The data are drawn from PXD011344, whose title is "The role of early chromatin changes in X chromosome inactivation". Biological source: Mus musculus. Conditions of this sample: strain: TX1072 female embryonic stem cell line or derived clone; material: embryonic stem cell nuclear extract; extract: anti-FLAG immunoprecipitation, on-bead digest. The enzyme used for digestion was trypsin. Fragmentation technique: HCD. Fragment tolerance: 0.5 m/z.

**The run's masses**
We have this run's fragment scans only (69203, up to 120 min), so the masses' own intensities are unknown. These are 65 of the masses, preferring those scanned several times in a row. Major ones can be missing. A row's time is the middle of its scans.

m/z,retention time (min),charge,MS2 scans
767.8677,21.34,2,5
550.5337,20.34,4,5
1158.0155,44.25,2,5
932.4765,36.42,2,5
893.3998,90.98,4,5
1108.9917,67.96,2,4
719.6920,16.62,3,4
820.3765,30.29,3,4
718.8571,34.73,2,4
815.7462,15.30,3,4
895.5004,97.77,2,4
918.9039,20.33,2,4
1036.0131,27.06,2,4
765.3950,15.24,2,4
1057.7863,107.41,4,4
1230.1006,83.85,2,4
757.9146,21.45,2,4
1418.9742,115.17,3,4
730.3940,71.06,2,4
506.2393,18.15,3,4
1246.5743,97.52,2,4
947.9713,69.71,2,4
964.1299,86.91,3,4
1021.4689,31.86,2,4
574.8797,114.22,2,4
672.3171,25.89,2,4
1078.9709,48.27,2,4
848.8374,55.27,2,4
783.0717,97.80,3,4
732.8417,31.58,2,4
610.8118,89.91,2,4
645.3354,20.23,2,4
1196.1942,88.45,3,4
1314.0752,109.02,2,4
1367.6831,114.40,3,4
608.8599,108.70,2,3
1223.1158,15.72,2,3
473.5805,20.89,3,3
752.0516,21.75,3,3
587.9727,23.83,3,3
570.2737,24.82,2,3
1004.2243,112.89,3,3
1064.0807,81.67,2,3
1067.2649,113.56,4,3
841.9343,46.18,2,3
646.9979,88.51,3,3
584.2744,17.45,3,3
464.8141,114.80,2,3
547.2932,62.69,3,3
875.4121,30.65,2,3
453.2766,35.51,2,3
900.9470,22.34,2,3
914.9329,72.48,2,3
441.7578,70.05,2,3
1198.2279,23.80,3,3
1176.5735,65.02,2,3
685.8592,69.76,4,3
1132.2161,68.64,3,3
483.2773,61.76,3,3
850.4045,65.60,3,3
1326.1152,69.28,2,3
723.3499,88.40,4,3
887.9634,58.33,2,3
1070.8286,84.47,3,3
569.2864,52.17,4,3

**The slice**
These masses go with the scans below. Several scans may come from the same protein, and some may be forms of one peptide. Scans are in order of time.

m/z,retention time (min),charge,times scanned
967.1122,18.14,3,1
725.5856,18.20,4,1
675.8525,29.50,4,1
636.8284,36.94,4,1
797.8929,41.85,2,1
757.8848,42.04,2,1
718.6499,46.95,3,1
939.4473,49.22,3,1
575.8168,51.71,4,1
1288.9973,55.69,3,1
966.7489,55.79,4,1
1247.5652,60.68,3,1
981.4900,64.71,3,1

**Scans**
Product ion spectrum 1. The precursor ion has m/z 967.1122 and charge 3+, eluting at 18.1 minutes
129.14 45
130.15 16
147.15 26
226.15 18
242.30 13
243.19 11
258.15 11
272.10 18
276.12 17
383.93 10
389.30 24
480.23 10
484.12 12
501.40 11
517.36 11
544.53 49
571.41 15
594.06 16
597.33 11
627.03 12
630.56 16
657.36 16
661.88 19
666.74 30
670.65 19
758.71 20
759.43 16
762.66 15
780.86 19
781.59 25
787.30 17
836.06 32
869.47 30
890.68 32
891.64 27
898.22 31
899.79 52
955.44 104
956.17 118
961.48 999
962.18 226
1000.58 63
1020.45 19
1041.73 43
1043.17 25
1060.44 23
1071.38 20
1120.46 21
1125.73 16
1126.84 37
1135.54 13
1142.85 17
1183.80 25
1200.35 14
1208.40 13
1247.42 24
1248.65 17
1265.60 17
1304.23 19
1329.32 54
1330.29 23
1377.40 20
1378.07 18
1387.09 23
Interpreted peaks:
147.15,y1
389.30,y3
1000.58,y8
544.53,y9^2
666.74,y11^2
1041.73,y17^2
1329.32,y23^2
129.14,y1-H2O
955.44,y16-NH3^2
956.17,b9-H2O
1120.46,b10-NH3
961.48,p-H2O^3
Match: QNGSNDSDRYSDNDEDSKIELKLEK [99%]

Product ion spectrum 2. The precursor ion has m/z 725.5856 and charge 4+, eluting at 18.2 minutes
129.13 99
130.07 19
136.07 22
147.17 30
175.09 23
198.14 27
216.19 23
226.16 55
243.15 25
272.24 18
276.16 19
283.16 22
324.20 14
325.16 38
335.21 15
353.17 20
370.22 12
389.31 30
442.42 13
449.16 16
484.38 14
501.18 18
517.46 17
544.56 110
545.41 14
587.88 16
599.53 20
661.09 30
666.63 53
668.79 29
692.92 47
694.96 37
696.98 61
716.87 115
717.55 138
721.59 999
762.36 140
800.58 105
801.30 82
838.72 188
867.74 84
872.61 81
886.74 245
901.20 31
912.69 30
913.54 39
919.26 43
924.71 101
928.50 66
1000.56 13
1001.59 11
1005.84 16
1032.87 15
The same neutral mass as scan 1, at another charge and at about the same time. Recurring here: that scan's y1, y3, y9^2 and y11^2.
Interpreted peaks:
147.17,y1
389.31,y3
872.61,y7
544.56,y9^2
666.63,y11^2
694.96,y17^3
762.36,y19^3
800.58,y20^3
867.74,y22^3
886.74,y23^3
924.71,y24^3
243.15,b2
129.13,y1-H2O
226.16,b2-NH3
283.16,b3-NH3
801.30,b8-NH3
838.72,y14^2 or y21^3
136.07,imm(Y)
Match: QNGSNDSDRYSDNDEDSKIELKLEK [99%]

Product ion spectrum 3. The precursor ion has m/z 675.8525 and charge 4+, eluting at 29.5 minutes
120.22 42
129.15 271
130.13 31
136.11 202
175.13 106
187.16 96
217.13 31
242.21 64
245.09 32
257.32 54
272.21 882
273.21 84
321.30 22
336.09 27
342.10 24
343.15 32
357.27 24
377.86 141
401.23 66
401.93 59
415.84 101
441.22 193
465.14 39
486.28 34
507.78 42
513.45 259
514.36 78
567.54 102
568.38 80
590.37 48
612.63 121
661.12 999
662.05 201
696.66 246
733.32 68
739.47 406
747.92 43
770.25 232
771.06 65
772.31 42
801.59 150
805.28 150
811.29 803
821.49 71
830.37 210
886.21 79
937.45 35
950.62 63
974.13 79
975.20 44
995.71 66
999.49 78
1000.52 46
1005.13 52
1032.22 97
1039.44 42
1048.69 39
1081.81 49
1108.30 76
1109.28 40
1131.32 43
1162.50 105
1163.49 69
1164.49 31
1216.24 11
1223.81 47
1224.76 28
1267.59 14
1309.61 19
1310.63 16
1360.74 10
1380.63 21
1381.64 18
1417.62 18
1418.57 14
Interpreted peaks:
175.13,y1
513.45,y4
257.32,y4^2
321.30,y5^2
377.86,y6^2
1223.81,y10
612.63,y10^2
661.12,y11^2
441.22,y11^3
696.66,y12^2
770.25,y13^2
937.45,y16^2
1108.30,y19^2
242.21,b2
357.27,b3
486.28,b4
999.49,b9
1162.50,b10
1309.61,b11
1380.63,b12
739.47,b13^2
974.13,b17^2
120.22,imm(F)
136.11,imm(Y)
514.36,y4 13C
1000.52,b9 13C
1163.49,b10 13C
1224.76,y10 13C
1310.63,b11 13C
1381.64,b12 13C
Match: IKDEPEDDGYFAPPKEDIKPLKR [99%]

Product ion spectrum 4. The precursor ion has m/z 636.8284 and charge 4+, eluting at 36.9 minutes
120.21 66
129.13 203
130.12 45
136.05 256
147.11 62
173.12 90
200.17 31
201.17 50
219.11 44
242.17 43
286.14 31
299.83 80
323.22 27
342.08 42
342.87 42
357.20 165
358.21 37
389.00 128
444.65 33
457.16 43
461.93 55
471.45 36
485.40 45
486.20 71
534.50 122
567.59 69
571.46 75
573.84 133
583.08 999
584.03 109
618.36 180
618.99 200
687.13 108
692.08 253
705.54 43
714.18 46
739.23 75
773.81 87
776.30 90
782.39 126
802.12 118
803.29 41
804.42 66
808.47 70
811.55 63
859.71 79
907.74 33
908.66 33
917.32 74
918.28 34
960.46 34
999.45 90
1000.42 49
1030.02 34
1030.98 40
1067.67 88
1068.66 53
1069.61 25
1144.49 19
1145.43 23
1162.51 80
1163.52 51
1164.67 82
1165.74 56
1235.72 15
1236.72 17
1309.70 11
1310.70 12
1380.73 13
Relative to scan 3, this peptide measures about 156.10 Da lighter. Shared peaks include scan 3's b4, b9, b10, b11, b12 and b13^2. Shifted by that mass, divided by the ion's charge: scan 3's y6^2 to 299.83 (y5^2 here), y10 to 1067.67 (y9 here), y10^2 to 534.50 (y9^2 here), y11^2 to 583.08 (y10^2 here), y12^2 to 618.36 (y11^2 here).
Interpreted peaks:
147.11,y1
485.40,y4
299.83,y5^2
1067.67,y9
534.50,y9^2
1164.67,y10
583.08,y10^2
1235.72,y11
618.36,y11^2
692.08,y12^2
773.81,y13^2
802.12,y14^2
859.71,y15^2
1030.02,y18^2
687.13,y18^3
486.20,b4
999.45,b9
1162.51,b10
1309.70,b11
1380.73,b12
739.23,b13^2
129.13,y1-H2O
1144.49,b10-H2O
1145.43,b10-NH3
357.20,y3 or b3
120.21,imm(F)
136.05,imm(Y)
1000.42,b9 13C
1068.66,y9 13C
1163.52,b10 13C
1165.74,y10 13C
Match: IKDEPEDDGYFAPPKEDIKPLK [99%]

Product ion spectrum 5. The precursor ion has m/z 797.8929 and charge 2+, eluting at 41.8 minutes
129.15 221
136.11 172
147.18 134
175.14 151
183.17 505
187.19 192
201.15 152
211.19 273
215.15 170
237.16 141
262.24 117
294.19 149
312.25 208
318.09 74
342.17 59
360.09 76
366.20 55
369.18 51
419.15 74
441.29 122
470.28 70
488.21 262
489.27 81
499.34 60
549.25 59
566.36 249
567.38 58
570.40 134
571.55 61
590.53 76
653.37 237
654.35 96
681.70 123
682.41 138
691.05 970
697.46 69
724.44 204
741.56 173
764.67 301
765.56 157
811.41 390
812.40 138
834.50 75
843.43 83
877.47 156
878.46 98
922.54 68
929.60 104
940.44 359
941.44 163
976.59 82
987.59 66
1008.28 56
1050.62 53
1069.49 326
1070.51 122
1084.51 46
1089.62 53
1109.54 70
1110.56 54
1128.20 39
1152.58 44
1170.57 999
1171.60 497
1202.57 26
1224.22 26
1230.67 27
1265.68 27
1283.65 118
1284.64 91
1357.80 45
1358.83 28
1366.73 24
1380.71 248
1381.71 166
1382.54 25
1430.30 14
Interpreted peaks:
175.14,y1
566.36,y4
653.37,y5
724.44,y6
811.41,y7
940.44,y8
1069.49,y9
1170.57,y10
1283.65,y11
1380.71,y12
691.05,y12^2
741.56,y13^2
215.15,b2
312.25,b3
549.25,y4-NH3
922.54,y8-H2O
1152.58,y10-H2O
1265.68,y11-H2O
294.19,b3-H2O
1109.54,b11-NH3
187.19,a2
136.11,imm(Y)
567.38,y4 13C
654.35,y5 13C
812.40,y7 13C
941.44,y8 13C
1070.51,y9 13C
1110.56,b11-NH3 13C
1171.60,y10 13C
1284.64,y11 13C
1381.71,y12 13C
Match: ITPITEESASPMYR [99%]

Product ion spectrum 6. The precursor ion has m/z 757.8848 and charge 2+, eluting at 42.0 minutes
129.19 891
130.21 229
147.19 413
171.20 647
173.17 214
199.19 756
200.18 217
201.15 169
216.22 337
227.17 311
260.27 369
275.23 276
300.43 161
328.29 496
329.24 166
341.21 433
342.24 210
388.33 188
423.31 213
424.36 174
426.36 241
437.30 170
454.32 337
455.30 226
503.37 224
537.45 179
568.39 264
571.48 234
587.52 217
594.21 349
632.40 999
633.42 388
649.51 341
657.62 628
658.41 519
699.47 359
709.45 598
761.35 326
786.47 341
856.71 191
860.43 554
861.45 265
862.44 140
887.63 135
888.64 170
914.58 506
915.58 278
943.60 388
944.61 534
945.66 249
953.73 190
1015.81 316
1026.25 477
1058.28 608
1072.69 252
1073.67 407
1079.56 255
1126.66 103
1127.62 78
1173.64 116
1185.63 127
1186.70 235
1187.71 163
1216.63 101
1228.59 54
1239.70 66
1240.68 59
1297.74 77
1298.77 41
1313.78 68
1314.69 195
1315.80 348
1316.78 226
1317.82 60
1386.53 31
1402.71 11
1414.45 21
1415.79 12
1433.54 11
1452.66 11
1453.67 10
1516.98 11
Interpreted peaks:
147.19,y1
275.23,y2
944.61,y8
1415.79,y13
199.19,b2
571.48,b6
129.19,y1-H2O
388.33,y3-H2O
171.20,a2
658.41,y5 or b7
945.66,y8 13C
Match: VVDADASK[Methyl]GDHMKK [25%]

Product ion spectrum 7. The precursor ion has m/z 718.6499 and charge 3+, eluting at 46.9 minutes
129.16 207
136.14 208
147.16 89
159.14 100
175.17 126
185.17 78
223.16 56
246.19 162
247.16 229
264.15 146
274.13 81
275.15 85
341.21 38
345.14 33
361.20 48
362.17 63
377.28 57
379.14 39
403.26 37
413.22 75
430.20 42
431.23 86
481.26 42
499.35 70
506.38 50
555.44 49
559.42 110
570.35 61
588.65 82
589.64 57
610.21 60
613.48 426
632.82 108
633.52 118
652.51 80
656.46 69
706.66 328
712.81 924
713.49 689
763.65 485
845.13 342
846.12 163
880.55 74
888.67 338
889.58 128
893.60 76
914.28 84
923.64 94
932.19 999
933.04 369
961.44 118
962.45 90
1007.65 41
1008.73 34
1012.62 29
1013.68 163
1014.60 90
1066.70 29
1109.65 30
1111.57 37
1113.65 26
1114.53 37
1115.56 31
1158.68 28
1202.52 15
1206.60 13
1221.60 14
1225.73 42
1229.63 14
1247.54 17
Interpreted peaks:
175.17,y1
377.28,y3
506.38,y4
961.44,y8
481.26,y8^2
559.42,y9^2
632.82,y10^2
706.66,y11^2
763.65,y12^2
845.13,y13^2
888.67,y14^2
932.19,y15^2
1013.68,y16^2
379.14,b3
274.13,b2-H2O
275.15,b2-NH3
361.20,b3-H2O
362.17,b3-NH3
264.15,a2
588.65,b9-H2O^2 or b9-NH3^2
712.81,p-H2O^3
136.14,imm(Y)
962.45,y8 13C
Match: QYSSYNFFRPDNEEAMR [99%]

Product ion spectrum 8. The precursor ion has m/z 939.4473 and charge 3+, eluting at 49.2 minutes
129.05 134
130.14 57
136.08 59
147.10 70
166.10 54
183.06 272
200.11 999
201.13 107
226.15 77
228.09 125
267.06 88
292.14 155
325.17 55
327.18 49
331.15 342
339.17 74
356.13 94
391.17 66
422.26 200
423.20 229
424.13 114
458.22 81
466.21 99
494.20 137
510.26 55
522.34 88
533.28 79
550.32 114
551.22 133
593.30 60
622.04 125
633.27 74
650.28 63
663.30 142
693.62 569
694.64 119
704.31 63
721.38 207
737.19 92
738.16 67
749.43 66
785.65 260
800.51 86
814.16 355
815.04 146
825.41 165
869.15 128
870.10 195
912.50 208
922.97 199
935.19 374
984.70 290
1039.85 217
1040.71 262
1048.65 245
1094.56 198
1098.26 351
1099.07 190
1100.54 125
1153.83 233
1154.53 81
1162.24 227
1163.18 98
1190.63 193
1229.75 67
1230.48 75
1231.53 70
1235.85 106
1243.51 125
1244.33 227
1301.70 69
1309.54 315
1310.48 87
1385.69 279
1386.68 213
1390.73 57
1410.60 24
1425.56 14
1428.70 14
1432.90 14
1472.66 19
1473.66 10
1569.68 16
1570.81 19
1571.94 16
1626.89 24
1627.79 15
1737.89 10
Interpreted peaks:
147.10,y1
422.26,y3
550.32,y4
663.30,y5
800.51,y6
522.34,y8^2
1100.54,y9
1385.69,y12
693.62,y12^2
1472.66,y13
737.19,y13^2
1569.68,y14
785.65,y14^2
1626.89,y15
814.16,y15^2
935.19,y17^2
984.70,y18^2
1048.65,y19^2
1098.26,y20^2
1162.24,y21^2
1243.51,y22^2
1309.54,y23^2
200.11,b2
331.15,b3
166.10,b3^2
494.20,b4
721.38,b6
1190.63,b10
533.28,y4-NH3
869.15,y16-H2O^2
183.06,b2-NH3
704.31,b6-NH3
1230.48,b11-NH3
466.21,a4
129.05,y1-H2O or y2-H2O^2
136.08,imm(Y)
1386.68,y12 13C
1473.66,y13 13C
1570.81,y14 13C
1627.79,y15 13C
Match: AQMYQVQVNQGPSPGMGDQHLQFQK [99%]

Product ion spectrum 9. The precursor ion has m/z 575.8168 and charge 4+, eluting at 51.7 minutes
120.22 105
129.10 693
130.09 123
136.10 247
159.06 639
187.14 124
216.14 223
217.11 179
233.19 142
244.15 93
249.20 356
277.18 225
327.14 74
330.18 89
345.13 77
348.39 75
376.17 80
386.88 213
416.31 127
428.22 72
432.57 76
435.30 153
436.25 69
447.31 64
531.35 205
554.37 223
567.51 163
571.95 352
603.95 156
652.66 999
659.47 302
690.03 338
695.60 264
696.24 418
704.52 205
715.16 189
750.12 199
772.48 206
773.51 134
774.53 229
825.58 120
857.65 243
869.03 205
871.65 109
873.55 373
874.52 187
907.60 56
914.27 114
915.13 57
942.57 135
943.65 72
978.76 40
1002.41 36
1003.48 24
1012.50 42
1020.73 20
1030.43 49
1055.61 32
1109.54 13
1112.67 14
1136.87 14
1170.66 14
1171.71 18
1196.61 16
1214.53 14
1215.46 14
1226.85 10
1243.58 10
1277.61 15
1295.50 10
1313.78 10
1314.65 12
Interpreted peaks:
416.31,y3
531.35,y4
659.47,y5
330.18,y5^2
772.48,y6
386.88,y6^2
871.65,y7
942.57,y8
1055.61,y9
1170.66,y10
750.12,y13^2
857.65,y15^2
914.27,y16^2
978.76,y17^2
652.66,y17^3
216.14,b2
345.13,b3
873.55,b8
1002.41,b9
327.14,b3-H2O
773.51,y6 13C
874.52,b8 13C
943.65,y8 13C
1003.48,b9 13C
Match: SKEELSQAEKDLAVLQDKLR [99%]

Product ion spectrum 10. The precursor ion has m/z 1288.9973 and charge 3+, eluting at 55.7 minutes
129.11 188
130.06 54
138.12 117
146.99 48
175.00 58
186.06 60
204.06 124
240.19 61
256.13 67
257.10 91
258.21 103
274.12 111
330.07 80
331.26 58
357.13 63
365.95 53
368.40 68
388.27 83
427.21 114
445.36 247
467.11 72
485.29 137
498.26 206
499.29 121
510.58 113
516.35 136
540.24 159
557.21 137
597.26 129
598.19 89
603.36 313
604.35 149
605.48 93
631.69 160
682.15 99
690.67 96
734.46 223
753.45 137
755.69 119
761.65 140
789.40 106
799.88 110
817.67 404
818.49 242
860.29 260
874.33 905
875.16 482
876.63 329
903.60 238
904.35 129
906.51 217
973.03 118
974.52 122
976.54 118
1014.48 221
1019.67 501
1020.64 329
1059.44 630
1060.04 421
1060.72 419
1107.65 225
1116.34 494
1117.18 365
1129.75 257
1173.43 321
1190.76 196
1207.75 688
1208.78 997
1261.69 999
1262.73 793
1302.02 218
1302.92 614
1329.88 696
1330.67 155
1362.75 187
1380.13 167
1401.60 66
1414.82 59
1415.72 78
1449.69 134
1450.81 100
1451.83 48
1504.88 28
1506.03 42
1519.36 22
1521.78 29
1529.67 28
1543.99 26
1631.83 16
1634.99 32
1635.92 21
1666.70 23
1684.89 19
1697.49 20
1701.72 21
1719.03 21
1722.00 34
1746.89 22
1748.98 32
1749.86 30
Interpreted peaks:
138.12,y2^2
388.27,y3
445.36,y4
516.35,y5
603.36,y6
789.40,y8
876.63,y9
1020.64,y11
1107.65,y12
1261.69,y14
631.69,y14^2
1362.75,y15
1449.69,y16
1748.98,y19
1059.44,y23^2
1208.78,y26^2
1380.13,y30^2
734.46,b6
906.51,b8
1019.67,b9
510.58,b9^2
1207.75,b11
753.45,b15^2
1746.89,b17
874.33,b17^2
258.21,y2-NH3
1190.76,b11-NH3
1719.03,a17
129.11,y1-H2O or y2-H2O^2
498.26,b4 or y5-H2O
817.67,b16^2 or y18^2
1116.34,b22^2 or y24^2
604.35,y6 13C
1262.73,y14 13C
1450.81,y16 13C
1749.86,y19 13C
Match: ILRDVHTALSTPGSGQLPGTNDLASTPGSGSSSVSAGLQK selected as M+1 [45%] or ILRDVHTALSTPGSGQLPGTN[Deamidated]DLASTPGSGSSSVSAGLQK [35%] or ILRDVHTALSTPGSGQ[Deamidated]LPGTNDLASTPGSGSSSVSAGLQK [5%]

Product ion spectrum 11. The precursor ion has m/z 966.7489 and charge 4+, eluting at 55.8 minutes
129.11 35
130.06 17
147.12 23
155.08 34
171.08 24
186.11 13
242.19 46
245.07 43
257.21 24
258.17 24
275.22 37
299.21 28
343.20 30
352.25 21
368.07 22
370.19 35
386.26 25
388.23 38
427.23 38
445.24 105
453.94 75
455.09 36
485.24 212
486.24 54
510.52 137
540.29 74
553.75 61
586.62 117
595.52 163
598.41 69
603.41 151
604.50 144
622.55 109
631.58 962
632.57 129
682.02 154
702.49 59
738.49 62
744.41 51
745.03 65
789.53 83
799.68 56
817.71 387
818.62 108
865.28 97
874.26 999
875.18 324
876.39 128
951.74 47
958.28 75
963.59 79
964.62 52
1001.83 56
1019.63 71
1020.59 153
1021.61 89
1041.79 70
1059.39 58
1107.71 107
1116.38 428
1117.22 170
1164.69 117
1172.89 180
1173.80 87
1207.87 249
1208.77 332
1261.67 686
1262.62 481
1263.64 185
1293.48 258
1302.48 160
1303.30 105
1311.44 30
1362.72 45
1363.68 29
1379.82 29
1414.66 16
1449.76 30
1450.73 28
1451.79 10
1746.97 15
Interpreted peaks:
147.12,y1
275.22,y2
388.23,y3
445.24,y4
603.41,y6
702.49,y7
789.53,y8
963.59,y10
1020.59,y11
1164.69,y13
1261.67,y14
631.58,y14^2
1362.72,y15
1449.76,y16
1208.77,y26^2
299.21,b5^2
453.94,b8^2
1019.63,b9
510.52,b9^2
1746.97,b17
874.26,b17^2
1172.89,b23^2
1302.48,b26^2
129.11,y1-H2O
257.21,y2-H2O
258.17,y2-NH3
427.23,y4-H2O
595.52,b11-H2O^2
1293.48,b26-H2O^2
817.71,b16^2 or y18^2
1116.38,b22^2 or y24^2
964.62,y10 13C
1021.61,y11 13C
1262.62,y14 13C
1363.68,y15 13C
1450.73,y16 13C
Match: ILRDVHTALSTPGSGQLPGTNDLASTPGSGSSSVSAGLQK [99%]

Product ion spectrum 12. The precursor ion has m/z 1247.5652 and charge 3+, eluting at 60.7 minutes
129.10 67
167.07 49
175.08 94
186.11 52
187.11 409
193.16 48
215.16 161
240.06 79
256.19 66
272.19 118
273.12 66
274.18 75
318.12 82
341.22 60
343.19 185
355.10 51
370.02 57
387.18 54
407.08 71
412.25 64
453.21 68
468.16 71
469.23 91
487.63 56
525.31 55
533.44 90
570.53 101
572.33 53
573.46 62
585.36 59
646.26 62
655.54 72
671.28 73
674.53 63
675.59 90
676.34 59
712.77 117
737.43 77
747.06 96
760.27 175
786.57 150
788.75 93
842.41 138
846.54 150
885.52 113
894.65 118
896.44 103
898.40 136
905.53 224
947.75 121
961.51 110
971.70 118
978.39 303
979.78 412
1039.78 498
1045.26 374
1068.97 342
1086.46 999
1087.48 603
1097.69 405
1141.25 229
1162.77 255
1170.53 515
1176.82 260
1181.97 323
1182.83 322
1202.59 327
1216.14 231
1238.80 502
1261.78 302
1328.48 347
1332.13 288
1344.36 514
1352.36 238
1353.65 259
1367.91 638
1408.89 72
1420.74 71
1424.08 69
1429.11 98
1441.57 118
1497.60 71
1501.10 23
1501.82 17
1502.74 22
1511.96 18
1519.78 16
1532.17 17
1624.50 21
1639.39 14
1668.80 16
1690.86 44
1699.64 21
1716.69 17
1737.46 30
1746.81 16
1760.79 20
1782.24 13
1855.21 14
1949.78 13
Interpreted peaks:
525.31,y4
885.52,y8
947.75,y17^2
1039.78,y19^2
1332.13,y23^2
1367.91,y24^2
1441.57,y25^2
961.51,y25^3
1497.60,y26^2
1699.64,y30^2
215.16,b2
343.19,b3
1429.11,b25^2
129.10,y1-H2O
1690.86,y30-H2O^2
469.23,b5-H2O
842.41,b8-H2O
187.11,a2
Match: TIQGSMELFAEEYYPSSDRNLQ[Deamidated]ASHGSSEQYSK [30%] or TIQGSMELFAEEYYPSSDRN[Deamidated]LQASHGSSEQYSK [15%]

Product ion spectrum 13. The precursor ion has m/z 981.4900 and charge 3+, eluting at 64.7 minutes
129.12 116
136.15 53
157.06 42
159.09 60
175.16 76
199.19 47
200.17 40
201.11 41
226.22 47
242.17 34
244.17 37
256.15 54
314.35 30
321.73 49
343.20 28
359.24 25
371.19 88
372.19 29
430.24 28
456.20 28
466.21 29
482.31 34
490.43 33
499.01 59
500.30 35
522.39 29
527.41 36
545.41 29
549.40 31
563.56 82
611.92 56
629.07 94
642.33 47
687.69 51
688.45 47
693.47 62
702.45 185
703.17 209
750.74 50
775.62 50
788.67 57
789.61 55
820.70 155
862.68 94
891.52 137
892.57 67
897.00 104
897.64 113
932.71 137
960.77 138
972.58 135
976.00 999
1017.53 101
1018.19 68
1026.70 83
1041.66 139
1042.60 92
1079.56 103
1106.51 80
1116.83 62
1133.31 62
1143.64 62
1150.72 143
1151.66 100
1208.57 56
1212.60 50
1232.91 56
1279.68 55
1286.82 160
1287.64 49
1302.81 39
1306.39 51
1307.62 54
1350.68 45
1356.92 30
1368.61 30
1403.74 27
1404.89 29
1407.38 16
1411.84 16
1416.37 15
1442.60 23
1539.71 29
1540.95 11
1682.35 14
Interpreted peaks:
175.16,y1
693.47,y7
891.52,y9
1079.56,y11
1150.72,y12
1279.68,y13
1442.60,y14
1539.71,y15
1208.57,y22^2
1286.82,y23^2
256.15,b2
371.19,b3
527.41,b4
642.33,b5
321.73,b5^2
499.01,b8^2
563.56,b9^2
629.07,b10^2
1403.74,b11
702.45,b11^2
897.00,b14^2
932.71,b15^2
976.00,b16^2
1026.70,b17^2
1017.53,b17-H2O^2
129.12,a1
343.20,a3
136.15,imm(Y)
372.19,b3 13C
892.57,y9 13C
1151.66,y12 13C
1404.89,b11 13C
Match: RVDRDILKEMFPYEASTPTGISASCR [99%]

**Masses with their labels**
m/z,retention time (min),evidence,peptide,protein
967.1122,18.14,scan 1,QNGSNDSDRYSDNDEDSKIELKLEK,Tmpo
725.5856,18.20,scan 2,QNGSNDSDRYSDNDEDSKIELKLEK,Tmpo
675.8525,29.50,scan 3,IKDEPEDDGYFAPPKEDIKPLKR,Top1
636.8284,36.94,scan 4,IKDEPEDDGYFAPPKEDIKPLK,Top1
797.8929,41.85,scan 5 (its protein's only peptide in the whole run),ITPITEESASPMYR,Cnksr3 (rests on one peptide)
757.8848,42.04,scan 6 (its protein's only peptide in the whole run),VVDADASK[Methyl]GDHMKK (only a guess),"Bcor, if the peptide is right (rests on one peptide)"
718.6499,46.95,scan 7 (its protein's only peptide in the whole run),QYSSYNFFRPDNEEAMR,Pfkfb3 (rests on one peptide)
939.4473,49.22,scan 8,AQMYQVQVNQGPSPGMGDQHLQFQK,Tet2
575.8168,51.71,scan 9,SKEELSQAEKDLAVLQDKLR,Dab2ip
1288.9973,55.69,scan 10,ILRDVHTALSTPGSGQLPGTNDLASTPGSGSSSVSAGLQK selected as M+1 (modification uncertain),Dab2ip
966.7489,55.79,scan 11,ILRDVHTALSTPGSGQLPGTNDLASTPGSGSSSVSAGLQK,Dab2ip
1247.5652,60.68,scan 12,TIQGSMELFAEEYYPSSDRNLQ[Deamidated]ASHGSSEQYSK (only a guess),"Tet2, if the peptide is right"
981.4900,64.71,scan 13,RVDRDILKEMFPYEASTPTGISASCR,Tmpo

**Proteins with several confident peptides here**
- Scans 1, 2 and 13: 2 peptides of Lamina-associated polypeptide 2, isoforms beta/delta/epsilon/gamma (Tmpo, Q61029). These scans cover residues 173-197 and 338-363 of its 452 residues.
- Scans 3 and 4: 2 peptides of DNA topoisomerase 1 (Top1, Q04750). These scans cover residues 118-140 of its 767 residues.
- Scans 9, 10 and 11: 2 peptides of Disabled homolog 2-interacting protein (Dab2ip, Q3UHC7). These scans cover residues 645-684 and 1031-1050 of its 1189 residues.